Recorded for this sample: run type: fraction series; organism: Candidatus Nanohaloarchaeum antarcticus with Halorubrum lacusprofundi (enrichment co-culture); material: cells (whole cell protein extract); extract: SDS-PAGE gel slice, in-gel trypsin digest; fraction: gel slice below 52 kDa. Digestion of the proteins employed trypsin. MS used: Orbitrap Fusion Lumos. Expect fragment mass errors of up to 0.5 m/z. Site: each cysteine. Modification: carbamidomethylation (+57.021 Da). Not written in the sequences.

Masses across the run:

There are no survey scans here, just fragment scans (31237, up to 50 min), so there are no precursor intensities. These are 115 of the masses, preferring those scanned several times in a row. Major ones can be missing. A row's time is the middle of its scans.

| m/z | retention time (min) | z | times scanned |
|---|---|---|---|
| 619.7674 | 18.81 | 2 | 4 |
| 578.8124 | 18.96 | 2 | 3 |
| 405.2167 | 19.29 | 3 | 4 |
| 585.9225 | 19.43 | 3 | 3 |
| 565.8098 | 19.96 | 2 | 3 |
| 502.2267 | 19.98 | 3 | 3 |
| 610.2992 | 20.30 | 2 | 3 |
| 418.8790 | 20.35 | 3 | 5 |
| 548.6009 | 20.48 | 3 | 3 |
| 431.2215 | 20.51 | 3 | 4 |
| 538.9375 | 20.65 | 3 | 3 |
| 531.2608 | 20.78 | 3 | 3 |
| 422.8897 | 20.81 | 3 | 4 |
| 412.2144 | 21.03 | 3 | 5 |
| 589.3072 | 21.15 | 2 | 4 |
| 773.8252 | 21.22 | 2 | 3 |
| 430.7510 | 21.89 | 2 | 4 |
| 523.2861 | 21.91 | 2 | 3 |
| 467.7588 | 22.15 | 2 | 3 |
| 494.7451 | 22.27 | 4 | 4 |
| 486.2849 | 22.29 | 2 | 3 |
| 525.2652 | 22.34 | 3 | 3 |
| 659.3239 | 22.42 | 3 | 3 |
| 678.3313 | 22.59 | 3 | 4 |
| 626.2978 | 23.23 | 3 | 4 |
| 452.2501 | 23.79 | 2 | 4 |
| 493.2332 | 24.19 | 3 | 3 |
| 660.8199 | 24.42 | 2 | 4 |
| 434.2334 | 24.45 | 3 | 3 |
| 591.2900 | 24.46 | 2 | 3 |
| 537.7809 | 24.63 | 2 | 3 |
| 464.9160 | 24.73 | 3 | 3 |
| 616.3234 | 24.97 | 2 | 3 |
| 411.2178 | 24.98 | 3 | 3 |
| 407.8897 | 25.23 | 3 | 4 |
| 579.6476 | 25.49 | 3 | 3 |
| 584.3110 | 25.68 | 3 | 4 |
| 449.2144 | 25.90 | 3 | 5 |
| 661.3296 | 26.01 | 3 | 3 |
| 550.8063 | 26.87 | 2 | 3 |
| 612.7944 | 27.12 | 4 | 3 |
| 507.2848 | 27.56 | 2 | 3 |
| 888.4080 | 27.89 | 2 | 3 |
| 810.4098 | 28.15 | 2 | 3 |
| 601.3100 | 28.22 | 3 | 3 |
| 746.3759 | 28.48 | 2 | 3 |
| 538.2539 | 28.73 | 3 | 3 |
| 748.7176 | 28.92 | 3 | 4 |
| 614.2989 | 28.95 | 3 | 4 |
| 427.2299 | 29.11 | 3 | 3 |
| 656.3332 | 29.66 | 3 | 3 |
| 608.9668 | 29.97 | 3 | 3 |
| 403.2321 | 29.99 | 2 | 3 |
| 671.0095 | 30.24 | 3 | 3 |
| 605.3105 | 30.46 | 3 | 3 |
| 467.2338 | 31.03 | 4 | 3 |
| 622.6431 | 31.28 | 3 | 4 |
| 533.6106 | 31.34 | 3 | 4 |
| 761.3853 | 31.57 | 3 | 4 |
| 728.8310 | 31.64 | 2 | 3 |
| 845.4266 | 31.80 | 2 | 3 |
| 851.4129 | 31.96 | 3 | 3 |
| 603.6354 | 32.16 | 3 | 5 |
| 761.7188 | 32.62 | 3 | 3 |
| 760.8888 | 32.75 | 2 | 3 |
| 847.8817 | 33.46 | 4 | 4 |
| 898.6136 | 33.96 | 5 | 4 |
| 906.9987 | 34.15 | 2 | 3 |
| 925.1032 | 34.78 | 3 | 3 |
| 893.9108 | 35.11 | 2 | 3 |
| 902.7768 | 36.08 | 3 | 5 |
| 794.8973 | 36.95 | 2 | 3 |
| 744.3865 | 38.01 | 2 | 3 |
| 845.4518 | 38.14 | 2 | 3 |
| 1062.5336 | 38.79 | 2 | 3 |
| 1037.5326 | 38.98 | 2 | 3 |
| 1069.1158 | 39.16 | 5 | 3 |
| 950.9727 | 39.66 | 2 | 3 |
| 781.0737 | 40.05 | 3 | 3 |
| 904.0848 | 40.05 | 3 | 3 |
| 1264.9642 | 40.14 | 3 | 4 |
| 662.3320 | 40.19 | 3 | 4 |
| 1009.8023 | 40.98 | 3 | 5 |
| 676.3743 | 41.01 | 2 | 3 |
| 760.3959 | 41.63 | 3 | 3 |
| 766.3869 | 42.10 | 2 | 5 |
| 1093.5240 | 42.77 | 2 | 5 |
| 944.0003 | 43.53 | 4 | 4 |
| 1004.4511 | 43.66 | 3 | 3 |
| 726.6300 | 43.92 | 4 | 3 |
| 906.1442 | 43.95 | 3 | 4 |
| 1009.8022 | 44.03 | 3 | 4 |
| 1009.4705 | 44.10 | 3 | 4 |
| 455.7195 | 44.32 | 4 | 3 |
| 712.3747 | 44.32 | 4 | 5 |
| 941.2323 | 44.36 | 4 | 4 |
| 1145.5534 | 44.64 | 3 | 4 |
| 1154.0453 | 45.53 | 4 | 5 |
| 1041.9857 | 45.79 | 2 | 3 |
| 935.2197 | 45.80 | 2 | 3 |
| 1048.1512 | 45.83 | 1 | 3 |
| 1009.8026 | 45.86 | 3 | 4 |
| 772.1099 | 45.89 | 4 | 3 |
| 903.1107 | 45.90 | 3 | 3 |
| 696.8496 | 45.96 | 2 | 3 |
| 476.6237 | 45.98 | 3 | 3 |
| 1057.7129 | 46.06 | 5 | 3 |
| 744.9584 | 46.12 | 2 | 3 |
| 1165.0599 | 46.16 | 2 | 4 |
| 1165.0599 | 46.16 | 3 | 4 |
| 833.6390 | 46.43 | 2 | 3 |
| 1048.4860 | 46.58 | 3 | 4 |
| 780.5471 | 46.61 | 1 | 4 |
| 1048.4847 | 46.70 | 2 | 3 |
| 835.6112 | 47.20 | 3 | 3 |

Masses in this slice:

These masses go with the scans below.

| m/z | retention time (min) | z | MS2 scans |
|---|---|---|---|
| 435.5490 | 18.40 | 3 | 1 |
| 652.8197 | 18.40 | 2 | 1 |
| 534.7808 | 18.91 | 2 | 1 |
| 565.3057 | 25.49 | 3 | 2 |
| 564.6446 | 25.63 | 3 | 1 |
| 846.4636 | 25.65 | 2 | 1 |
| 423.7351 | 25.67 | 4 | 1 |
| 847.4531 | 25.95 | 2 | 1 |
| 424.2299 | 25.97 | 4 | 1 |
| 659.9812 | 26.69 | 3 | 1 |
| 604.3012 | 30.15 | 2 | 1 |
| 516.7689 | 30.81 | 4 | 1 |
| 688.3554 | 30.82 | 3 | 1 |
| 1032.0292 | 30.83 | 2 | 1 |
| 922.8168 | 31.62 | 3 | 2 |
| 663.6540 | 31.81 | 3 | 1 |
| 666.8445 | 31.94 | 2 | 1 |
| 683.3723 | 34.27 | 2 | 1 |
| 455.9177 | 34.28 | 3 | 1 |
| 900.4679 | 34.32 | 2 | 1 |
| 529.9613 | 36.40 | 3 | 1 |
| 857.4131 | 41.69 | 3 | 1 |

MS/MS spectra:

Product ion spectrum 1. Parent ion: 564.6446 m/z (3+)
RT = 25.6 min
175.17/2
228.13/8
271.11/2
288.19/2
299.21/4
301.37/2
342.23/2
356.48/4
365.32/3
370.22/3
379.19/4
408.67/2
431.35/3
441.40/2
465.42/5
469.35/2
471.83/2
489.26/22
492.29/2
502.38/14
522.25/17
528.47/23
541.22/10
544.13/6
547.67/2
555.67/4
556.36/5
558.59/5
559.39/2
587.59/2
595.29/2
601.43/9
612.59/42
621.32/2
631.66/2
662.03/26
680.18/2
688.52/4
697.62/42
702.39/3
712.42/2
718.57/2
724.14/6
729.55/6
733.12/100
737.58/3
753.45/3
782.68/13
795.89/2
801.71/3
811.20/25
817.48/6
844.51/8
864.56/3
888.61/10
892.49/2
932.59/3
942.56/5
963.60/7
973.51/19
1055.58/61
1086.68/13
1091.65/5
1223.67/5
Putative IDs:
* AGVAAVHIEDQVAQKR (confidence 99%)
Fragment ions:
175.17/2 y1
228.13/8 b3
271.11/2 none
288.19/2 none
299.21/4 b4
301.37/2 y5++
342.23/2 none
356.48/4 none
365.32/3 y6++
370.22/3 b5
379.19/4 none
408.67/2 none
431.35/3 y3
441.40/2 none
465.42/5 none
469.35/2 b6
471.83/2 none
489.26/22 y13+++
492.29/2 none
502.38/14 y4
522.25/17 y14+++
528.47/23 none
541.22/10 y15+++
544.13/6 none
547.67/2 none
555.67/4 none
556.36/5 none
558.59/5 none
559.39/2 none
587.59/2 none
595.29/2 none
601.43/9 y5
612.59/42 y10++
621.32/2 none
631.66/2 none
662.03/26 y11++
680.18/2 none
688.52/4 none
697.62/42 y12++
702.39/3 none
712.42/2 y6-NH3
718.57/2 none
724.14/6 none
729.55/6 y6
733.12/100 y13++
737.58/3 none
753.45/3 none
782.68/13 y14++
795.89/2 none
801.71/3 none
811.20/25 y15++
817.48/6 none
844.51/8 y7
864.56/3 none
888.61/10 none
892.49/2 none
932.59/3 none
942.56/5 none
963.60/7 b10
973.51/19 y8
1055.58/61 none
1086.68/13 y9
1091.65/5 b11
1223.67/5 y10

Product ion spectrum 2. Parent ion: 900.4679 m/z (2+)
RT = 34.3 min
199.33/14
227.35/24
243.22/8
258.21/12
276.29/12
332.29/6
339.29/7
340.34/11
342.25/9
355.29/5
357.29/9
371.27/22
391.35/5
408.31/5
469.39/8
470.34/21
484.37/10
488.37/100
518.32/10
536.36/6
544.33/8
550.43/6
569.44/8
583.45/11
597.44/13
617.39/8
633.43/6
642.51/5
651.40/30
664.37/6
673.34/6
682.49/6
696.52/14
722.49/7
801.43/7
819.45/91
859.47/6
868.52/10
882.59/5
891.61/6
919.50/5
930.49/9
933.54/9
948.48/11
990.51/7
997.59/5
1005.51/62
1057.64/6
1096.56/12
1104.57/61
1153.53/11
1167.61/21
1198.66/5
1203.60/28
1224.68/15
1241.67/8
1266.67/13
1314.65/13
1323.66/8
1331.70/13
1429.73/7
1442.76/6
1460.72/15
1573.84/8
Putative IDs:
* LIIEQVVGEPAYPDEK (confidence 90%)
Fragment ions:
199.33/14 a2
227.35/24 b2
243.22/8 none
258.21/12 y2-H2O
276.29/12 y2
332.29/6 none
339.29/7 none
340.34/11 b3
342.25/9 none
355.29/5 none
357.29/9 none
371.27/22 none
391.35/5 y3
408.31/5 none
469.39/8 b4
470.34/21 y4-H2O
484.37/10 none
488.37/100 y4
518.32/10 none
536.36/6 none
544.33/8 none
550.43/6 none
569.44/8 a5
583.45/11 none
597.44/13 b5
617.39/8 none
633.43/6 y5-H2O
642.51/5 none
651.40/30 y5
664.37/6 none
673.34/6 none
682.49/6 none
696.52/14 b6
722.49/7 y6
801.43/7 y7-H2O
819.45/91 y7
859.47/6 none
868.52/10 none
882.59/5 none
891.61/6 prec-H2O++
919.50/5 none
930.49/9 y8-H2O
933.54/9 none
948.48/11 y8
990.51/7 none
997.59/5 none
1005.51/62 y9
1057.64/6 none
1096.56/12 none
1104.57/61 y10
1153.53/11 none
1167.61/21 none
1198.66/5 none
1203.60/28 y11
1224.68/15 none
1241.67/8 none
1266.67/13 none
1314.65/13 y12-NH3
1323.66/8 none
1331.70/13 y12
1429.73/7 none
1442.76/6 y13-H2O
1460.72/15 y13
1573.84/8 y14

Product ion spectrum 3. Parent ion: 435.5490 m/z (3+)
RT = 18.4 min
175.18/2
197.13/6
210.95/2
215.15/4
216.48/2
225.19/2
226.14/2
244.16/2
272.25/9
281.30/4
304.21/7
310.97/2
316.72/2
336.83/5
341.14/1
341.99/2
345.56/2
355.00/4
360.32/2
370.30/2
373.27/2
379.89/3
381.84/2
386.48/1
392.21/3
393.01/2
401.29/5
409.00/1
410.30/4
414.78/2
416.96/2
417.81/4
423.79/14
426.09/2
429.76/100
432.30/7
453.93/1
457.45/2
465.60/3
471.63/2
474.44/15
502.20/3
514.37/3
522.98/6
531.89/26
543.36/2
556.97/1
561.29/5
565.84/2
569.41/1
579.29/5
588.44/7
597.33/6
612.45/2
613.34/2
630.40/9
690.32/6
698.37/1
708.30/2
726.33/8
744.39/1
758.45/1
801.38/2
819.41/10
Putative IDs:
* ELDKEEEKER (confidence 99%)
Fragment ions:
175.18/2 y1
197.13/6 none
210.95/2 none
215.15/4 a2
216.48/2 none
225.19/2 none
226.14/2 none
244.16/2 none
272.25/9 y4-H2O++
281.30/4 none
304.21/7 y2
310.97/2 none
316.72/2 none
336.83/5 none
341.14/1 none
341.99/2 none
345.56/2 none
355.00/4 none
360.32/2 none
370.30/2 none
373.27/2 none
379.89/3 none
381.84/2 none
386.48/1 none
392.21/3 none
393.01/2 none
401.29/5 none
409.00/1 none
410.30/4 y6++
414.78/2 none
416.96/2 none
417.81/4 none
423.79/14 none
426.09/2 none
429.76/100 prec-H2O+++
432.30/7 y3
453.93/1 none
457.45/2 none
465.60/3 none
471.63/2 none
474.44/15 y7++
502.20/3 none
514.37/3 none
522.98/6 none
531.89/26 y8++
543.36/2 none
556.97/1 none
561.29/5 y4
565.84/2 none
569.41/1 none
579.29/5 none
588.44/7 y9++
597.33/6 b5-H2O
612.45/2 none
613.34/2 none
630.40/9 none
690.32/6 y5
698.37/1 none
708.30/2 none
726.33/8 b6-H2O
744.39/1 none
758.45/1 none
801.38/2 y6-H2O
819.41/10 y6

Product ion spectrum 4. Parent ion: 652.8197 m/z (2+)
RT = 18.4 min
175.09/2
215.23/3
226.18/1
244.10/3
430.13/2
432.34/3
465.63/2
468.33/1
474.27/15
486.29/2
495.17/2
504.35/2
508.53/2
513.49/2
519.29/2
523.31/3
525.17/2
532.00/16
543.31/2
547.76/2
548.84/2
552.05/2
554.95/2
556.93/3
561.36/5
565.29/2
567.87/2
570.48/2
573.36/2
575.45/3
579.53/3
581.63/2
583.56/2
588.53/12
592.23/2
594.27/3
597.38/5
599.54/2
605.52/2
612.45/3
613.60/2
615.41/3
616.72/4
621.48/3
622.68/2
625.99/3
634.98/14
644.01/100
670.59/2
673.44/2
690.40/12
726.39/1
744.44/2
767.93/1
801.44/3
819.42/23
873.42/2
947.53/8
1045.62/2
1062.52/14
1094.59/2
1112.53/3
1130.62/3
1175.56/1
The same neutral mass as scan 3, in a different charge state and at about the same time. Shared peaks include scan 3's y1, y3, y4, y5, y6, y7++, y8++ and y9++.
Putative IDs:
* ELDKEEEKER (confidence 99%)
Fragment ions:
175.09/2 y1
215.23/3 a2
226.18/1 none
244.10/3 none
430.13/2 none
432.34/3 y3
465.63/2 none
468.33/1 b4-H2O
474.27/15 y7++
486.29/2 b4
495.17/2 none
504.35/2 none
508.53/2 none
513.49/2 none
519.29/2 none
523.31/3 none
525.17/2 none
532.00/16 y8++
543.31/2 y4-H2O
547.76/2 none
548.84/2 none
552.05/2 none
554.95/2 none
556.93/3 none
561.36/5 y4
565.29/2 none
567.87/2 none
570.48/2 none
573.36/2 none
575.45/3 none
579.53/3 none
581.63/2 none
583.56/2 none
588.53/12 y9++
592.23/2 none
594.27/3 none
597.38/5 b5-H2O
599.54/2 none
605.52/2 none
612.45/3 none
613.60/2 none
615.41/3 b5
616.72/4 none
621.48/3 none
622.68/2 none
625.99/3 none
634.98/14 none
644.01/100 prec-H2O++
670.59/2 none
673.44/2 none
690.40/12 y5
726.39/1 b6-H2O
744.44/2 b6
767.93/1 none
801.44/3 y6-H2O
819.42/23 y6
873.42/2 b7
947.53/8 y7
1045.62/2 none
1062.52/14 y8
1094.59/2 none
1112.53/3 b9-H2O
1130.62/3 b9
1175.56/1 none

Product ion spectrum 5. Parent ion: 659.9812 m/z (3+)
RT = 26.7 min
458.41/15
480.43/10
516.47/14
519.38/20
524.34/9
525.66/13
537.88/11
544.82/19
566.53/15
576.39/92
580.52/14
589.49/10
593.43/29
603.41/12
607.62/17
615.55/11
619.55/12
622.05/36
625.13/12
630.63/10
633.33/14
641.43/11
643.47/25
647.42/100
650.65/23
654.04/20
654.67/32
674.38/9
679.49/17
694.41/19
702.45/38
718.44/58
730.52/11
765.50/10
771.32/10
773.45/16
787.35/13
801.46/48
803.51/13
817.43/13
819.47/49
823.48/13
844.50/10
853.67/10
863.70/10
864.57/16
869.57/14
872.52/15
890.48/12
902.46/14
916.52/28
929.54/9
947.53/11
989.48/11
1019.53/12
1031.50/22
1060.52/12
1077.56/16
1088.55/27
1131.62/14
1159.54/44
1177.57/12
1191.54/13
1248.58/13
Putative IDs:
* VSRDPFVDDGATAAGGETGR (confidence 99%)
Fragment ions:
458.41/15 none
480.43/10 none
516.47/14 b9++
519.38/20 y5
524.34/9 none
525.66/13 none
537.88/11 none
544.82/19 b10++
566.53/15 none
576.39/92 y6
580.52/14 b11++ or y13-H2O++
589.49/10 y13++
593.43/29 none
603.41/12 none
607.62/17 none
615.55/11 none
619.55/12 none
622.05/36 b12-H2O++
625.13/12 none
630.63/10 none
633.33/14 none
641.43/11 none
643.47/25 none
647.42/100 y7
650.65/23 none
654.04/20 none
654.67/32 none
674.38/9 a6
679.49/17 none
694.41/19 none
702.45/38 b6
718.44/58 y8
730.52/11 b15++
765.50/10 none
771.32/10 none
773.45/16 none
787.35/13 none
801.46/48 b7
803.51/13 none
817.43/13 none
819.47/49 y9
823.48/13 b17++
844.50/10 none
853.67/10 none
863.70/10 none
864.57/16 none
869.57/14 none
872.52/15 none
890.48/12 y10
902.46/14 b19++
916.52/28 b8
929.54/9 none
947.53/11 y11
989.48/11 none
1019.53/12 none
1031.50/22 b9
1060.52/12 none
1077.56/16 none
1088.55/27 b10
1131.62/14 none
1159.54/44 b11
1177.57/12 y13
1191.54/13 none
1248.58/13 none

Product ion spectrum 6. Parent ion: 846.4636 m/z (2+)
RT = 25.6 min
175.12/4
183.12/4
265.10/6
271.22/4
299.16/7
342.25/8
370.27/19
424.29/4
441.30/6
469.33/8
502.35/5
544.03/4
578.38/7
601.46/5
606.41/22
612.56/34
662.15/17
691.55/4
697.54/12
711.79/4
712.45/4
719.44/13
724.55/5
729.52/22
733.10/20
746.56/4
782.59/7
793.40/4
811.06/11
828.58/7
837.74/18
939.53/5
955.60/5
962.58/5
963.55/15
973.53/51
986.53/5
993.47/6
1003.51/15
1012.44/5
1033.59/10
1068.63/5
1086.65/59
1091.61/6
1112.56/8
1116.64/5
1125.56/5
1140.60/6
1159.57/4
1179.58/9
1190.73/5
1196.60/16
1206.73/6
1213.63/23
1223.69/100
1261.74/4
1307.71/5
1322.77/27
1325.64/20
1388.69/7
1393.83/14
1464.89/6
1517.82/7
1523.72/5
Same neutral mass as scan 1, in a different charge state and at about the same time. The peaks in common include scan 1's y9, y10, y10++, y11++, y12++, y13++, y14++ and y15++.
Putative IDs:
* AGVAAVHIEDQVAQKR (confidence 99%)
Fragment ions:
175.12/4 y1
183.12/4 none
265.10/6 none
271.22/4 a4
299.16/7 b4
342.25/8 a5
370.27/19 b5
424.29/4 none
441.30/6 a6
469.33/8 b6
502.35/5 y4
544.03/4 y9++
578.38/7 a7
601.46/5 y5
606.41/22 b7
612.56/34 y10++
662.15/17 y11++
691.55/4 a8
697.54/12 y12++
711.79/4 none
712.45/4 y6-NH3
719.44/13 b8
724.55/5 none
729.52/22 y6
733.10/20 y13++
746.56/4 none
782.59/7 y14++
793.40/4 none
811.06/11 y15++
828.58/7 none
837.74/18 prec-H2O++
939.53/5 none
955.60/5 y8-H2O
962.58/5 none
963.55/15 b10
973.53/51 y8
986.53/5 none
993.47/6 none
1003.51/15 none
1012.44/5 none
1033.59/10 none
1068.63/5 y9-H2O
1086.65/59 y9
1091.61/6 b11
1112.56/8 none
1116.64/5 none
1125.56/5 none
1140.60/6 none
1159.57/4 none
1179.58/9 none
1190.73/5 b12
1196.60/16 none
1206.73/6 y10-NH3
1213.63/23 none
1223.69/100 y10
1261.74/4 b13
1307.71/5 none
1322.77/27 y11
1325.64/20 none
1388.69/7 none
1393.83/14 y12
1464.89/6 y13
1517.82/7 b15
1523.72/5 none

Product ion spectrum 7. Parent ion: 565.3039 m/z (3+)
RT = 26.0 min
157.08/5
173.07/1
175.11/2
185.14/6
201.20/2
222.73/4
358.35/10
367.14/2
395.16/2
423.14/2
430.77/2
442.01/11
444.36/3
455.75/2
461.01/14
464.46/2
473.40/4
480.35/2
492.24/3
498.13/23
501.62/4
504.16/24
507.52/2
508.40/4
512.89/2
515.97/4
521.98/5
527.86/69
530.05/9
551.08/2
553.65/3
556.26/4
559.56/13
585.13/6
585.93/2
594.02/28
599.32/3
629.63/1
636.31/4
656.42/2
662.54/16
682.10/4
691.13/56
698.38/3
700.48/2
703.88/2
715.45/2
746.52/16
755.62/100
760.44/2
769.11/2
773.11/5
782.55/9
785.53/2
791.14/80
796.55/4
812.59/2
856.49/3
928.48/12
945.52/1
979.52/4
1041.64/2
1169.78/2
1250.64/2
Putative IDs:
* IAEGHQITEVGDRLR (confidence 99%)
Fragment ions:
157.08/5 none
173.07/1 none
175.11/2 y1
185.14/6 b2
201.20/2 none
222.73/4 y3++
358.35/10 y6++
367.14/2 none
395.16/2 none
423.14/2 y7++
430.77/2 none
442.01/11 y11+++
444.36/3 y3
455.75/2 none
461.01/14 y12+++
464.46/2 none
473.40/4 y8++
480.35/2 a5
492.24/3 none
498.13/23 y13-H2O+++
501.62/4 none
504.16/24 y13+++
507.52/2 none
508.40/4 b5
512.89/2 none
515.97/4 none
521.98/5 none
527.86/69 y14+++
530.05/9 y9++
551.08/2 none
553.65/3 none
556.26/4 none
559.56/13 none
585.13/6 none
585.93/2 none
594.02/28 y10++
599.32/3 y5-NH3
629.63/1 none
636.31/4 b6
656.42/2 none
662.54/16 y11++
682.10/4 y12-H2O++
691.13/56 y12++
698.38/3 y6-NH3
700.48/2 none
703.88/2 none
715.45/2 none
746.52/16 y13-H2O++
755.62/100 y13++
760.44/2 none
769.11/2 none
773.11/5 none
782.55/9 none
785.53/2 none
791.14/80 y14++
796.55/4 none
812.59/2 none
856.49/3 none
928.48/12 y8-NH3
945.52/1 y8
979.52/4 b9
1041.64/2 none
1169.78/2 none
1250.64/2 b12

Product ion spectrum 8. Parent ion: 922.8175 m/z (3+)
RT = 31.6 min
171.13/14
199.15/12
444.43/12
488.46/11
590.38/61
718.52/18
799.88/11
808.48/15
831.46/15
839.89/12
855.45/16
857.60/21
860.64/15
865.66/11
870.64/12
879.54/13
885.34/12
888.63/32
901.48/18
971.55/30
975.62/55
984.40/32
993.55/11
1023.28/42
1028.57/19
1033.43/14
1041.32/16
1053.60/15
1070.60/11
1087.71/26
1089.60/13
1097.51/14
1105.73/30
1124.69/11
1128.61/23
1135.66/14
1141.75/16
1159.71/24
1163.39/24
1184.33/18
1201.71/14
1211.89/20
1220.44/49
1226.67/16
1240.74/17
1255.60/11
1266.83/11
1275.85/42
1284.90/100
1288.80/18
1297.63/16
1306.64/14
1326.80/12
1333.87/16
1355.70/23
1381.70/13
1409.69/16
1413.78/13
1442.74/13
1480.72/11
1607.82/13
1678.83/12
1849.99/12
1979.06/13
Putative IDs: no reliable match

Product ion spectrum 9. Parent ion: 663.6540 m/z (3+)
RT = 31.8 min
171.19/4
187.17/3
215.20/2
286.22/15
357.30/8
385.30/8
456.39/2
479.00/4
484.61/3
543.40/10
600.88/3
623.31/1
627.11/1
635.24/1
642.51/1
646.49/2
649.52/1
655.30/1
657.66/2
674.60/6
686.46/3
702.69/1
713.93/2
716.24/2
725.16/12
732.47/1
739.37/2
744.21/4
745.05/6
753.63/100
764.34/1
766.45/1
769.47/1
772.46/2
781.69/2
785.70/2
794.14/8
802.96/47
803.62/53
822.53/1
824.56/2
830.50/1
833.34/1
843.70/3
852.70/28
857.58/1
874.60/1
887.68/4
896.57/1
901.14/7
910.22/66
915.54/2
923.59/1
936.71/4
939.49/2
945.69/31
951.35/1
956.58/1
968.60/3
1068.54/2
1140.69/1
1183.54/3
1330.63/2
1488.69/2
Putative IDs:
* VADVVGTFDENRFSYGGR (confidence 99%)
Fragment ions:
171.19/4 b2
187.17/3 none
215.20/2 none
286.22/15 b3
357.30/8 none
385.30/8 b4
456.39/2 none
479.00/4 y8++
484.61/3 none
543.40/10 y9++
600.88/3 y10++
623.31/1 none
627.11/1 none
635.24/1 none
642.51/1 none
646.49/2 none
649.52/1 none
655.30/1 none
657.66/2 none
674.60/6 y11++
686.46/3 y6
702.69/1 none
713.93/2 none
716.24/2 none
725.16/12 y12++
732.47/1 none
739.37/2 none
744.21/4 none
745.05/6 none
753.63/100 y13++
764.34/1 none
766.45/1 none
769.47/1 none
772.46/2 none
781.69/2 none
785.70/2 none
794.14/8 y14-H2O++
802.96/47 y14++
803.62/53 none
822.53/1 none
824.56/2 none
830.50/1 none
833.34/1 none
843.70/3 y15-H2O++
852.70/28 y15++
857.58/1 none
874.60/1 none
887.68/4 none
896.57/1 none
901.14/7 y16-H2O++
910.22/66 y16++
915.54/2 none
923.59/1 none
936.71/4 y17-H2O++
939.49/2 none
945.69/31 y17++
951.35/1 none
956.58/1 none
968.60/3 none
1068.54/2 none
1140.69/1 none
1183.54/3 y10-NH3
1330.63/2 y11-NH3
1488.69/2 none

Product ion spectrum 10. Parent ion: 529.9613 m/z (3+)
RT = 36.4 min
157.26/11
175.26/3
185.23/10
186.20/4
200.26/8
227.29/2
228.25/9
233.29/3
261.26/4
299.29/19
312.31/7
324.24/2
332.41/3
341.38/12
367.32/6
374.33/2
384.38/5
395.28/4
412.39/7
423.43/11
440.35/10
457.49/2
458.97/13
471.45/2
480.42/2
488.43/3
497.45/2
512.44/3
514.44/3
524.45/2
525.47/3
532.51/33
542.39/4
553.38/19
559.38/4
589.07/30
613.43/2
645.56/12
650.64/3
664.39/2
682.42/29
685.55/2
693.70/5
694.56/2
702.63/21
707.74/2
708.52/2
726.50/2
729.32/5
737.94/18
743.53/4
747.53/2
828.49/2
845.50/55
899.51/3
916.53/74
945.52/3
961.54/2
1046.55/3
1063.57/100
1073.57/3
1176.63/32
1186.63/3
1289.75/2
Putative IDs:
* LANLLFAYELQHR (confidence 99%)
Fragment ions:
157.26/11 none
175.26/3 y1
185.23/10 b2
186.20/4 none
200.26/8 none
227.29/2 none
228.25/9 none
233.29/3 none
261.26/4 none
299.29/19 b3
312.31/7 y2
324.24/2 none
332.41/3 none
341.38/12 none
367.32/6 none
374.33/2 none
384.38/5 none
395.28/4 b4-NH3
412.39/7 b4
423.43/11 y6++
440.35/10 y3
457.49/2 none
458.97/13 y7++
471.45/2 none
480.42/2 none
488.43/3 none
497.45/2 none
512.44/3 none
514.44/3 none
524.45/2 none
525.47/3 b5
532.51/33 y8++
542.39/4 none
553.38/19 y4
559.38/4 none
589.07/30 y9++
613.43/2 none
645.56/12 y10++
650.64/3 none
664.39/2 none
682.42/29 y5
685.55/2 none
693.70/5 none
694.56/2 none
702.63/21 y11++
707.74/2 none
708.52/2 none
726.50/2 none
729.32/5 none
737.94/18 y12++
743.53/4 b7
747.53/2 none
828.49/2 y6-NH3
845.50/55 y6
899.51/3 y7-NH3
916.53/74 y7
945.52/3 none
961.54/2 none
1046.55/3 y8-NH3
1063.57/100 y8
1073.57/3 none
1176.63/32 y9
1186.63/3 none
1289.75/2 y10

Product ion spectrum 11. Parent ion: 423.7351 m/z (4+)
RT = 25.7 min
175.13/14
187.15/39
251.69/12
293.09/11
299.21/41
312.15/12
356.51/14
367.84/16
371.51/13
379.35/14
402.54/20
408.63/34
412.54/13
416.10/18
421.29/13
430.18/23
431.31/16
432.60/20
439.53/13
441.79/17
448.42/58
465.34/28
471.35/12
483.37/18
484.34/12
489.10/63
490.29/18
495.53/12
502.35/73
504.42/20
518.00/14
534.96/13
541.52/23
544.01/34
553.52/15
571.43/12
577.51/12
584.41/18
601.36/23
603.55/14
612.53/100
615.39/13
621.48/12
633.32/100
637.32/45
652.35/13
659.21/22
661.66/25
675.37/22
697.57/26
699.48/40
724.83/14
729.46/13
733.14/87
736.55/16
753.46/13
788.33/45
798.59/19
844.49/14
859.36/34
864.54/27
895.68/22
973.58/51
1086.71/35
Same neutral mass as scan 1, in a different charge state and at about the same time. Recurring here: scan 1's y6, y7, y8, y9, y10++, y12++, y13++ and y13+++.
Putative IDs:
* AGVAAVHIEDQVAQKR (confidence 99%)
Fragment ions:
175.13/14 y1
187.15/39 none
251.69/12 y4++
293.09/11 none
299.21/41 b4
312.15/12 none
356.51/14 none
367.84/16 none
371.51/13 none
379.35/14 none
402.54/20 none
408.63/34 y10+++
412.54/13 none
416.10/18 none
421.29/13 none
430.18/23 none
431.31/16 y3
432.60/20 none
439.53/13 none
441.79/17 none
448.42/58 none
465.34/28 none
471.35/12 none
483.37/18 none
484.34/12 none
489.10/63 y13+++
490.29/18 none
495.53/12 none
502.35/73 y4
504.42/20 none
518.00/14 none
534.96/13 none
541.52/23 none
544.01/34 y9++
553.52/15 none
571.43/12 none
577.51/12 none
584.41/18 y5-NH3
601.36/23 y5
603.55/14 y10-H2O++
612.53/100 y10++
615.39/13 none
621.48/12 none
633.32/100 none
637.32/45 none
652.35/13 none
659.21/22 none
661.66/25 none
675.37/22 none
697.57/26 y12++
699.48/40 none
724.83/14 none
729.46/13 y6
733.14/87 y13++
736.55/16 none
753.46/13 none
788.33/45 none
798.59/19 none
844.49/14 y7
859.36/34 none
864.54/27 none
895.68/22 none
973.58/51 y8
1086.71/35 y9

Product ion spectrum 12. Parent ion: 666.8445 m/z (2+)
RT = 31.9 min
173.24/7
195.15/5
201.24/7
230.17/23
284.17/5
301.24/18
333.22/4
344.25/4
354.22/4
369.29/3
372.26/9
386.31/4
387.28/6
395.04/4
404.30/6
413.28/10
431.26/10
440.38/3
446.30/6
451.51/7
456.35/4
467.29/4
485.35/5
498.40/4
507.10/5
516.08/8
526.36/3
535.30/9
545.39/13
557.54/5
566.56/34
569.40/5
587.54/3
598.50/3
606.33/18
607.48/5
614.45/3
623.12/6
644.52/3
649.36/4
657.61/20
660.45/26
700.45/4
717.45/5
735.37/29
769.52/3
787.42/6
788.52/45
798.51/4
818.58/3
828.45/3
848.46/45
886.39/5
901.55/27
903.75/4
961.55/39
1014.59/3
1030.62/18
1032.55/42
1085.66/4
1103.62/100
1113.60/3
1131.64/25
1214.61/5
Putative IDs:
* TQAALLEAMQEK (confidence 99%)
Fragment ions:
173.24/7 none
195.15/5 none
201.24/7 none
230.17/23 b2
284.17/5 b3-NH3
301.24/18 b3
333.22/4 none
344.25/4 a4
354.22/4 b4-H2O
369.29/3 none
372.26/9 b4
386.31/4 y3-H2O
387.28/6 y3-NH3
395.04/4 none
404.30/6 y3
413.28/10 none
431.26/10 none
440.38/3 none
446.30/6 none
451.51/7 none
456.35/4 none
467.29/4 b5-H2O
485.35/5 b5
498.40/4 none
507.10/5 none
516.08/8 none
526.36/3 none
535.30/9 y4
545.39/13 none
557.54/5 none
566.56/34 none
569.40/5 none
587.54/3 none
598.50/3 b6
606.33/18 y5
607.48/5 y5 13C
614.45/3 none
623.12/6 none
644.52/3 none
649.36/4 none
657.61/20 prec-H2O++
660.45/26 none
700.45/4 none
717.45/5 y6-H2O
735.37/29 y6
769.52/3 none
787.42/6 none
788.52/45 none
798.51/4 b8
818.58/3 none
828.45/3 none
848.46/45 y7
886.39/5 none
901.55/27 a9
903.75/4 none
961.55/39 y8
1014.59/3 y9-H2O
1030.62/18 none
1032.55/42 y9
1085.66/4 y10-H2O
1103.62/100 y10
1113.60/3 none
1131.64/25 none
1214.61/5 y11-NH3

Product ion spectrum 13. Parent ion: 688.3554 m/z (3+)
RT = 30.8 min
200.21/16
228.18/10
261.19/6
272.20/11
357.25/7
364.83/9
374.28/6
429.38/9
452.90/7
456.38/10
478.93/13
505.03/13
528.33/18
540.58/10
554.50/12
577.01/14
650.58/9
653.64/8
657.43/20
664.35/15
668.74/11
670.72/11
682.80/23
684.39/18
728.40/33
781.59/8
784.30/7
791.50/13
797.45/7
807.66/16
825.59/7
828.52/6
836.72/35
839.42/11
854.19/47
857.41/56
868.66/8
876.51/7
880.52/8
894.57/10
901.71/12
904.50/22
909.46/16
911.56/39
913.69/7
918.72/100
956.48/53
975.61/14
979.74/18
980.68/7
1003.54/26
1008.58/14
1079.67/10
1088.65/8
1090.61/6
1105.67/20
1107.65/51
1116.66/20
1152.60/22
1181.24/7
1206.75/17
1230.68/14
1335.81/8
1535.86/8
Putative IDs:
* NLEGIRIDPVVEAEHESR (confidence 99%)
Fragment ions:
200.21/16 a2
228.18/10 b2
261.19/6 none
272.20/11 none
357.25/7 b3
364.83/9 y6++
374.28/6 y3-NH3
429.38/9 y7++
452.90/7 none
456.38/10 b8++
478.93/13 y8++
505.03/13 b9++
528.33/18 y4
540.58/10 none
554.50/12 b10++
577.01/14 y10++
650.58/9 y17+++
653.64/8 none
657.43/20 y5
664.35/15 none
668.74/11 b12++
670.72/11 none
682.80/23 none
684.39/18 none
728.40/33 y6
781.59/8 none
784.30/7 none
791.50/13 none
797.45/7 none
807.66/16 none
825.59/7 y14++
828.52/6 none
836.72/35 b15++
839.42/11 y7-H2O
854.19/47 y15++
857.41/56 y7
868.66/8 none
876.51/7 none
880.52/8 none
894.57/10 b8-NH3
901.71/12 b16++
904.50/22 none
909.46/16 none
911.56/39 b8
913.69/7 none
918.72/100 y16++
956.48/53 y8
975.61/14 none
979.74/18 none
980.68/7 none
1003.54/26 none
1008.58/14 b9
1079.67/10 none
1088.65/8 none
1090.61/6 b10-NH3
1105.67/20 none
1107.65/51 b10
1116.66/20 none
1152.60/22 y10
1181.24/7 none
1206.75/17 b11
1230.68/14 none
1335.81/8 b12
1535.86/8 b14

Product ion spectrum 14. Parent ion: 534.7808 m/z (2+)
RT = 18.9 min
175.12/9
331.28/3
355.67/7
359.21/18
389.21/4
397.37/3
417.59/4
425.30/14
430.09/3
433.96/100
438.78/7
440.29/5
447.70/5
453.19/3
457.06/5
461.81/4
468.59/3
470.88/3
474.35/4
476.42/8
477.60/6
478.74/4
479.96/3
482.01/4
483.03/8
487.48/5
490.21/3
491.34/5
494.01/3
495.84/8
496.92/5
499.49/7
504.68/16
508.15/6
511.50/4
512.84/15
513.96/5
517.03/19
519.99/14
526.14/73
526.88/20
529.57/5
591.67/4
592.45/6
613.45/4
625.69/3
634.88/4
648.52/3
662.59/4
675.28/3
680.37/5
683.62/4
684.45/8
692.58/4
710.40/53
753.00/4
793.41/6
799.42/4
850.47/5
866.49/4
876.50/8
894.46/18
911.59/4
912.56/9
Putative IDs:
* SDRPHSLTR (confidence 99%)
Fragment ions:
175.12/9 y1 or a2
331.28/3 a3
355.67/7 none
359.21/18 b3
389.21/4 y3
397.37/3 none
417.59/4 none
425.30/14 none
430.09/3 none
433.96/100 y7++
438.78/7 none
440.29/5 none
447.70/5 none
453.19/3 none
457.06/5 none
461.81/4 none
468.59/3 none
470.88/3 none
474.35/4 none
476.42/8 none
477.60/6 none
478.74/4 none
479.96/3 none
482.01/4 none
483.03/8 none
487.48/5 none
490.21/3 none
491.34/5 none
494.01/3 none
495.84/8 none
496.92/5 none
499.49/7 none
504.68/16 none
508.15/6 none
511.50/4 none
512.84/15 none
513.96/5 none
517.03/19 none
519.99/14 none
526.14/73 prec-H2O++
526.88/20 none
529.57/5 none
591.67/4 none
592.45/6 none
613.45/4 y5
625.69/3 none
634.88/4 none
648.52/3 none
662.59/4 none
675.28/3 none
680.37/5 b6
683.62/4 none
684.45/8 none
692.58/4 none
710.40/53 y6
753.00/4 none
793.41/6 b7
799.42/4 none
850.47/5 none
866.49/4 none
876.50/8 b8-H2O
894.46/18 b8
911.59/4 none
912.56/9 none

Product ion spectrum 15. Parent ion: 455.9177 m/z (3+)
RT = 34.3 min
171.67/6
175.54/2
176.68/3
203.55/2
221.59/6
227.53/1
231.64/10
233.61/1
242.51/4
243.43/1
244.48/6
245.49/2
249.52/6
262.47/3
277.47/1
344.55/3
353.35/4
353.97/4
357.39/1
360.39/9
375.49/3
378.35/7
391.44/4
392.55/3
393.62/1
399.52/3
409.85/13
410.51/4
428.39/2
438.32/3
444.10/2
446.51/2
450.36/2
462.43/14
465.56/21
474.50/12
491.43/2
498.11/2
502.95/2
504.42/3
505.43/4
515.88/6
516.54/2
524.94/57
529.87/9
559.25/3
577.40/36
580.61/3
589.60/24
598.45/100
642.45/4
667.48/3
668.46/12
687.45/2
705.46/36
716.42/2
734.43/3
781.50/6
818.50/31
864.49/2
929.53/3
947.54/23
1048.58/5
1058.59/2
Putative IDs:
* GLFTELKDSISR (confidence 99%)
Fragment ions:
171.67/6 none
175.54/2 none
176.68/3 none
203.55/2 none
221.59/6 none
227.53/1 none
231.64/10 y4++
233.61/1 none
242.51/4 none
243.43/1 none
244.48/6 none
245.49/2 none
249.52/6 none
262.47/3 none
277.47/1 none
344.55/3 none
353.35/4 y6++
353.97/4 none
357.39/1 none
360.39/9 none
375.49/3 none
378.35/7 none
391.44/4 none
392.55/3 none
393.62/1 none
399.52/3 none
409.85/13 y7++
410.51/4 none
428.39/2 none
438.32/3 none
444.10/2 none
446.51/2 none
450.36/2 none
462.43/14 y4
465.56/21 y8-H2O++
474.50/12 y8++
491.43/2 none
498.11/2 none
502.95/2 none
504.42/3 none
505.43/4 none
515.88/6 none
516.54/2 none
524.94/57 y9++
529.87/9 none
559.25/3 y5-H2O
577.40/36 y5
580.61/3 none
589.60/24 y10-H2O++
598.45/100 y10++
642.45/4 none
667.48/3 none
668.46/12 none
687.45/2 none
705.46/36 y6
716.42/2 none
734.43/3 none
781.50/6 none
818.50/31 y7
864.49/2 none
929.53/3 y8-H2O
947.54/23 y8
1048.58/5 y9
1058.59/2 none

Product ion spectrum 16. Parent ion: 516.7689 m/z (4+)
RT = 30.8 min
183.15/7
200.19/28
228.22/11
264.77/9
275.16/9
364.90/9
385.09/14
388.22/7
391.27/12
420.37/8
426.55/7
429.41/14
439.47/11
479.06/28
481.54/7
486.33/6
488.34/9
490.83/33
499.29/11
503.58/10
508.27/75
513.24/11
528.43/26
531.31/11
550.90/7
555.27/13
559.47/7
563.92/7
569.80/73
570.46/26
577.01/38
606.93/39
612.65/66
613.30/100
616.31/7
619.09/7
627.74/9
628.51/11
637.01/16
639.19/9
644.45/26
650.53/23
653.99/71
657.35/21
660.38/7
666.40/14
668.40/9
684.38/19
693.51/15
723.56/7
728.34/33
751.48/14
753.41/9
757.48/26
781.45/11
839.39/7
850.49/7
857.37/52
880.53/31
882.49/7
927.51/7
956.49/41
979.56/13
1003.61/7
Putative IDs:
* NLEGIRIDPVVEAEHESR with an M+1 precursor (confidence 99%)
Fragment ions:
183.15/7 none
200.19/28 a2
228.22/11 b2
264.77/9 y4++
275.16/9 none
364.90/9 y6++
385.09/14 y10+++
388.22/7 none
391.27/12 y3
420.37/8 none
426.55/7 none
429.41/14 y7++
439.47/11 none
479.06/28 y8++
481.54/7 none
486.33/6 none
488.34/9 none
490.83/33 none
499.29/11 a5
503.58/10 none
508.27/75 none
513.24/11 y13+++
528.43/26 y9++ or y4
531.31/11 none
550.90/7 y14+++
555.27/13 none
559.47/7 none
563.92/7 none
569.80/73 y15+++
570.46/26 none
577.01/38 y10++
606.93/39 none
612.65/66 y16+++
613.30/100 none
616.31/7 none
619.09/7 none
627.74/9 none
628.51/11 none
637.01/16 none
639.19/9 none
644.45/26 none
650.53/23 y17+++
653.99/71 none
657.35/21 y5
660.38/7 none
666.40/14 b6-NH3
668.40/9 b12++
684.38/19 none
693.51/15 none
723.56/7 none
728.34/33 y6
751.48/14 none
753.41/9 none
757.48/26 none
781.45/11 none
839.39/7 y7-H2O
850.49/7 none
857.37/52 y7
880.53/31 none
882.49/7 none
927.51/7 none
956.49/41 y8
979.56/13 none
1003.61/7 none

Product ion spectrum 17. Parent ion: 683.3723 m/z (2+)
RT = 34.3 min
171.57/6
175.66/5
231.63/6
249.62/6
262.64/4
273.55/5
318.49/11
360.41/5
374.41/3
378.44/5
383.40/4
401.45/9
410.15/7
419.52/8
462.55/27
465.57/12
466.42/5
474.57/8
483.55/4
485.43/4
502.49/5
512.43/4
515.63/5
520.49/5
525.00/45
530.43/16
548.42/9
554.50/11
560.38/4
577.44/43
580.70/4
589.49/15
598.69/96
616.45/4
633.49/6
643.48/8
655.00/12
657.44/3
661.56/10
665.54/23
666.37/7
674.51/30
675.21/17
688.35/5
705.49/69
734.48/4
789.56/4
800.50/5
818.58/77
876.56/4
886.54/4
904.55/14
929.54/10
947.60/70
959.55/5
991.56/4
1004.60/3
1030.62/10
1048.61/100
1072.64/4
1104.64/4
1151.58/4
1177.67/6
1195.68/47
The same neutral mass as scan 15, in a different charge state and at about the same time. The peaks in common include that scan's y5, y6, y7, y8, y8++, y9, y9++ and y10++.
Putative IDs:
* GLFTELKDSISR (confidence 99%)
Fragment ions:
171.57/6 none
175.66/5 none
231.63/6 none
249.62/6 none
262.64/4 none
273.55/5 none
318.49/11 b3
360.41/5 none
374.41/3 none
378.44/5 none
383.40/4 none
401.45/9 b4-H2O
410.15/7 none
419.52/8 b4
462.55/27 y4
465.57/12 y8-H2O++
466.42/5 none
474.57/8 y8++
483.55/4 none
485.43/4 none
502.49/5 none
512.43/4 none
515.63/5 none
520.49/5 a5
525.00/45 y9++
530.43/16 b5-H2O
548.42/9 b5
554.50/11 none
560.38/4 y5-NH3
577.44/43 y5
580.70/4 none
589.49/15 y10-H2O++
598.69/96 y10++
616.45/4 none
633.49/6 a6
643.48/8 b6-H2O
655.00/12 y11++
657.44/3 none
661.56/10 b6
665.54/23 none
666.37/7 none
674.51/30 prec-H2O++
675.21/17 none
688.35/5 none
705.49/69 y6
734.48/4 none
789.56/4 b7
800.50/5 y7-H2O
818.58/77 y7
876.56/4 a8
886.54/4 b8-H2O
904.55/14 b8
929.54/10 y8-H2O
947.60/70 y8
959.55/5 none
991.56/4 b9
1004.60/3 none
1030.62/10 y9-H2O
1048.61/100 y9
1072.64/4 none
1104.64/4 b10
1151.58/4 none
1177.67/6 y10-H2O
1195.68/47 y10

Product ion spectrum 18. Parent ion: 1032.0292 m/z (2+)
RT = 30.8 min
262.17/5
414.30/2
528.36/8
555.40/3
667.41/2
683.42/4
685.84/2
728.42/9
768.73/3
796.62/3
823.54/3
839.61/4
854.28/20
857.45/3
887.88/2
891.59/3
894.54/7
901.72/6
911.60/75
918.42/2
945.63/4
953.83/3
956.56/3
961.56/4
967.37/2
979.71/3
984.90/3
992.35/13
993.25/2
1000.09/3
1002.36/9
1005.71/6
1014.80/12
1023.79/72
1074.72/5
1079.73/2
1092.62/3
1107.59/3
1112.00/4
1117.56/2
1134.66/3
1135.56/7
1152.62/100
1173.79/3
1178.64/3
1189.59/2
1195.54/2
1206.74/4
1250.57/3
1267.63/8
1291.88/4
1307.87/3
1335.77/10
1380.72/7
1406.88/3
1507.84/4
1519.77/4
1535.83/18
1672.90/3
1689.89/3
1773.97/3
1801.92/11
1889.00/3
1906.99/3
Same neutral mass as scan 13, in a different charge state and at about the same time. Recurring here: that scan's b14, y4, y6, y7, y8, y10, y15++ and y16++.
Putative IDs:
* NLEGIRIDPVVEAEHESR (confidence 99%)
Fragment ions:
262.17/5 y2
414.30/2 b4
528.36/8 y4
555.40/3 none
667.41/2 none
683.42/4 b6
685.84/2 none
728.42/9 y6
768.73/3 none
796.62/3 b7
823.54/3 none
839.61/4 none
854.28/20 y15++
857.45/3 y7
887.88/2 none
891.59/3 none
894.54/7 b8-NH3
901.72/6 none
911.60/75 b8
918.42/2 y16++
945.63/4 none
953.83/3 none
956.56/3 y8
961.56/4 none
967.37/2 none
979.71/3 none
984.90/3 none
992.35/13 none
993.25/2 none
1000.09/3 none
1002.36/9 none
1005.71/6 none
1014.80/12 none
1023.79/72 none
1074.72/5 none
1079.73/2 a10
1092.62/3 none
1107.59/3 b10
1112.00/4 none
1117.56/2 none
1134.66/3 y10-H2O
1135.56/7 y10-NH3
1152.62/100 y10
1173.79/3 none
1178.64/3 none
1189.59/2 none
1195.54/2 none
1206.74/4 b11
1250.57/3 y11-NH3
1267.63/8 y11
1291.88/4 none
1307.87/3 a12
1335.77/10 b12
1380.72/7 y12
1406.88/3 b13
1507.84/4 a14
1519.77/4 y13-NH3
1535.83/18 b14
1672.90/3 b15
1689.89/3 y15-NH3
1773.97/3 a16
1801.92/11 b16
1889.00/3 b17
1906.99/3 none

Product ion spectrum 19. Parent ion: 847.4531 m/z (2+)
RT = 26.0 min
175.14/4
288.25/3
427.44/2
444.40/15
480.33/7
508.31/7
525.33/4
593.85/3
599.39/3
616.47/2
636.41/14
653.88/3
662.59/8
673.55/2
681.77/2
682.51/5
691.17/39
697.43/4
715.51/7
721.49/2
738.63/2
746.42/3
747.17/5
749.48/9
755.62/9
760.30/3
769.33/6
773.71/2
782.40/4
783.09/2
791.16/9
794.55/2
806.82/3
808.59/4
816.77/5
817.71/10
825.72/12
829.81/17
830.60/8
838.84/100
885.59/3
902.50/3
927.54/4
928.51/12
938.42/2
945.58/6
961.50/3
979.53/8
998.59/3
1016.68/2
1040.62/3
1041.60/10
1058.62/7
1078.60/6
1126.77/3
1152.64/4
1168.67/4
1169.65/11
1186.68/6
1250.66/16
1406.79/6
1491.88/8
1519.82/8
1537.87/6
The same neutral mass as scan 7, at another charge and at about the same time. Recurring here: that scan's y1, y3, y8, y10++, y11++, y12++, y13++ and y14++.
Putative IDs:
* IAEGHQITEVGDRLR (confidence 99%)
Fragment ions:
175.14/4 y1
288.25/3 y2
427.44/2 none
444.40/15 y3
480.33/7 a5
508.31/7 b5
525.33/4 none
593.85/3 y10++
599.39/3 y5-NH3
616.47/2 y5
636.41/14 b6
653.88/3 none
662.59/8 y11++
673.55/2 none
681.77/2 none
682.51/5 none
691.17/39 y12++
697.43/4 y6-H2O
715.51/7 y6
721.49/2 a7
738.63/2 none
746.42/3 none
747.17/5 none
749.48/9 b7
755.62/9 y13++
760.30/3 none
769.33/6 none
773.71/2 none
782.40/4 none
783.09/2 none
791.16/9 y14++
794.55/2 none
806.82/3 none
808.59/4 none
816.77/5 none
817.71/10 none
825.72/12 none
829.81/17 none
830.60/8 none
838.84/100 prec-H2O++
885.59/3 none
902.50/3 none
927.54/4 y8-H2O
928.51/12 y8-NH3
938.42/2 none
945.58/6 y8
961.50/3 b9-H2O
979.53/8 b9
998.59/3 none
1016.68/2 none
1040.62/3 y9-H2O
1041.60/10 y9-NH3
1058.62/7 y9
1078.60/6 b10
1126.77/3 none
1152.64/4 none
1168.67/4 y10-H2O
1169.65/11 y10-NH3
1186.68/6 y10
1250.66/16 b12
1406.79/6 b13
1491.88/8 a14 or y13-H2O
1519.82/8 b14
1537.87/6 none

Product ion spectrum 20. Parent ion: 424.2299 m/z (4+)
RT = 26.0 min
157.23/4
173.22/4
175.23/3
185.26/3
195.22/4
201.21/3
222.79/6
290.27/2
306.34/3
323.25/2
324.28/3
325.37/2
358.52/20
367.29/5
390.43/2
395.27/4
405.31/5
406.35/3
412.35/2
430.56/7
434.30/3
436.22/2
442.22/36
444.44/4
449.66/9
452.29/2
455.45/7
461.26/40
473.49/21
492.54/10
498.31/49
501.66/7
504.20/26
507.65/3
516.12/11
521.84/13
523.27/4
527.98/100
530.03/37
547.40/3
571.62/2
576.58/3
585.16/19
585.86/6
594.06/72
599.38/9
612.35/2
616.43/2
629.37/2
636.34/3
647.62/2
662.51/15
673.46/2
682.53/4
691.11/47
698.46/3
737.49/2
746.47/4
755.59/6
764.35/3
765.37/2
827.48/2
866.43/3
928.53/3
The same neutral mass as scan 7, at another charge and at about the same time. The peaks in common include scan 7's y10++, y11++, y11+++, y12++, y12+++, y13++, y13+++ and y14+++.
Putative IDs:
* IAEGHQITEVGDRLR (confidence 99%)
Fragment ions:
157.23/4 none
173.22/4 none
175.23/3 y1
185.26/3 b2
195.22/4 none
201.21/3 none
222.79/6 none
290.27/2 none
306.34/3 none
323.25/2 none
324.28/3 none
325.37/2 none
358.52/20 y6++
367.29/5 none
390.43/2 none
395.27/4 none
405.31/5 none
406.35/3 none
412.35/2 none
430.56/7 none
434.30/3 none
436.22/2 none
442.22/36 y11+++
444.44/4 y3
449.66/9 none
452.29/2 none
455.45/7 none
461.26/40 y12+++
473.49/21 y8++
492.54/10 none
498.31/49 none
501.66/7 none
504.20/26 y13+++
507.65/3 none
516.12/11 none
521.84/13 none
523.27/4 none
527.98/100 y14+++
530.03/37 y9++
547.40/3 none
571.62/2 none
576.58/3 none
585.16/19 y10-H2O++ or y10-NH3++
585.86/6 none
594.06/72 y10++
599.38/9 y5-NH3
612.35/2 none
616.43/2 y5
629.37/2 none
636.34/3 b6
647.62/2 none
662.51/15 y11++
673.46/2 none
682.53/4 none
691.11/47 y12++
698.46/3 none
737.49/2 none
746.47/4 none
755.59/6 y13++
764.35/3 none
765.37/2 none
827.48/2 none
866.43/3 none
928.53/3 none

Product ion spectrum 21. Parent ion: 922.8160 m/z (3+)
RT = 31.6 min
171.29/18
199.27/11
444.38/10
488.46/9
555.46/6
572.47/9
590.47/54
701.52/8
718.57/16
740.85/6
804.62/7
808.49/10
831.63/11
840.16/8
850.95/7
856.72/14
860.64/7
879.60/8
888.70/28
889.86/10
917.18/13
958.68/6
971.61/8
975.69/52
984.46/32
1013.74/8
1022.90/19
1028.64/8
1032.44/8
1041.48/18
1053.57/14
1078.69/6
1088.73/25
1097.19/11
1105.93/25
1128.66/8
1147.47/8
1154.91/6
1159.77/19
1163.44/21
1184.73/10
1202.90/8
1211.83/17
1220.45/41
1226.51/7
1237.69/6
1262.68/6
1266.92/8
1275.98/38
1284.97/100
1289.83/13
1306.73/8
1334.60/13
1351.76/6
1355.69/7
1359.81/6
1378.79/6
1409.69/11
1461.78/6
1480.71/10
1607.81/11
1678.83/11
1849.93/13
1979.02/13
Putative IDs: not identified

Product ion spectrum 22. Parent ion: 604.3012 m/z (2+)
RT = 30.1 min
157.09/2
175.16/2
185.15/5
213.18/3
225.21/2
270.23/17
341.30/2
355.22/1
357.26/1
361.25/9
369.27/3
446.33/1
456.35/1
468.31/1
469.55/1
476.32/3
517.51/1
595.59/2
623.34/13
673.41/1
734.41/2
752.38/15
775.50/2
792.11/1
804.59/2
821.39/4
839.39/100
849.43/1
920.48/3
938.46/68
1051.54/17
Putative IDs:
* RIYTGEEPDK (confidence 50%)
* EASADLSPYVR (confidence 25%)
More than one sequence is compatible with the scan.
Fragment ions (top candidate):
157.09/2 none
175.16/2 none
185.15/5 none
213.18/3 none
225.21/2 none
270.23/17 b2
341.30/2 none
355.22/1 none
357.26/1 none
361.25/9 none
369.27/3 none
446.33/1 none
456.35/1 none
468.31/1 none
469.55/1 none
476.32/3 none
517.51/1 none
595.59/2 prec-H2O++
623.34/13 none
673.41/1 none
734.41/2 none
752.38/15 none
775.50/2 y7
792.11/1 none
804.59/2 none
821.39/4 a7
839.39/100 none
849.43/1 b7
920.48/3 y8-H2O
938.46/68 y8
1051.54/17 y9

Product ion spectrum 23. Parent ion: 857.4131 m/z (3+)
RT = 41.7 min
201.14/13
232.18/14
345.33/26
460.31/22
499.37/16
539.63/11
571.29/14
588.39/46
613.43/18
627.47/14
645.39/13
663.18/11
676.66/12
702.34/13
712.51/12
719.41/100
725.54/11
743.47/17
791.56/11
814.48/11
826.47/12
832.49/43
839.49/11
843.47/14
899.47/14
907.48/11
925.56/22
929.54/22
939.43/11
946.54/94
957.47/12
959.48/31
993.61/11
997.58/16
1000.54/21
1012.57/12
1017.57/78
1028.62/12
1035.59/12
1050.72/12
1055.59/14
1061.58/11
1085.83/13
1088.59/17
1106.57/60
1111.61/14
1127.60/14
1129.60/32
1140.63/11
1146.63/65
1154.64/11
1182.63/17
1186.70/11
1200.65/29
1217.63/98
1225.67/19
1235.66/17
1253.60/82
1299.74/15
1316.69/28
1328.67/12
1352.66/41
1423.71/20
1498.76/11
Putative IDs:
* AKDLADETDFFVAEANLMQDIGR with an M+1 precursor (confidence 99%)
Fragment ions:
201.14/13 none
232.18/14 y2
345.33/26 y3
460.31/22 y4
499.37/16 b5
539.63/11 none
571.29/14 y5-NH3
588.39/46 y5
613.43/18 none
627.47/14 b11++
645.39/13 none
663.18/11 none
676.66/12 none
702.34/13 y6-NH3
712.51/12 b13++
719.41/100 y6
725.54/11 none
743.47/17 b7
791.56/11 none
814.48/11 y7-H2O
826.47/12 b8-H2O
832.49/43 y7
839.49/11 none
843.47/14 none
899.47/14 none
907.48/11 none
925.56/22 none
929.54/22 y8-NH3
939.43/11 none
946.54/94 y8
957.47/12 none
959.48/31 b9
993.61/11 none
997.58/16 none
1000.54/21 y9-NH3
1012.57/12 none
1017.57/78 y9
1028.62/12 none
1035.59/12 none
1050.72/12 none
1055.59/14 b19++
1061.58/11 none
1085.83/13 none
1088.59/17 b10-H2O
1106.57/60 b10
1111.61/14 none
1127.60/14 none
1129.60/32 y10-NH3
1140.63/11 none
1146.63/65 y10
1154.64/11 none
1182.63/17 none
1186.70/11 none
1200.65/29 y11-NH3
1217.63/98 y11
1225.67/19 none
1235.66/17 b11-H2O
1253.60/82 b11
1299.74/15 none
1316.69/28 y12
1328.67/12 none
1352.66/41 b12
1423.71/20 b13
1498.76/11 none

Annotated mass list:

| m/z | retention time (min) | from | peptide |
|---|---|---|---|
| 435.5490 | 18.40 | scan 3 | ELDKEEEKER |
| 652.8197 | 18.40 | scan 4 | ELDKEEEKER |
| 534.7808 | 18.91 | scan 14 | SDRPHSLTR |
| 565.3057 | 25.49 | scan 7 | IAEGHQITEVGDRLR |
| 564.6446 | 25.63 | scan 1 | AGVAAVHIEDQVAQKR |
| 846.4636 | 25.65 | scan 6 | AGVAAVHIEDQVAQKR |
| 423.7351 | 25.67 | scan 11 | AGVAAVHIEDQVAQKR |
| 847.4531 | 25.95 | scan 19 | IAEGHQITEVGDRLR |
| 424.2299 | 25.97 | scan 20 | IAEGHQITEVGDRLR |
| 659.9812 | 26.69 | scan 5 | VSRDPFVDDGATAAGGETGR |
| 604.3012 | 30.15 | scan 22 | RIYTGEEPDK (uncertain) |
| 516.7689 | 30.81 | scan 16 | NLEGIRIDPVVEAEHESR with an M+1 precursor |
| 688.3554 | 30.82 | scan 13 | NLEGIRIDPVVEAEHESR |
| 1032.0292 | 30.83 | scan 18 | NLEGIRIDPVVEAEHESR |
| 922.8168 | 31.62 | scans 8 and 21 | no label |
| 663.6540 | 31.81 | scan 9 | VADVVGTFDENRFSYGGR |
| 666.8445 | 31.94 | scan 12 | TQAALLEAMQEK |
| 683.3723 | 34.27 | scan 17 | GLFTELKDSISR |
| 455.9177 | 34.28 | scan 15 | GLFTELKDSISR |
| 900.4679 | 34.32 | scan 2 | LIIEQVVGEPAYPDEK |
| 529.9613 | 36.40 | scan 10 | LANLLFAYELQHR |
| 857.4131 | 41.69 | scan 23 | AKDLADETDFFVAEANLMQDIGR with an M+1 precursor |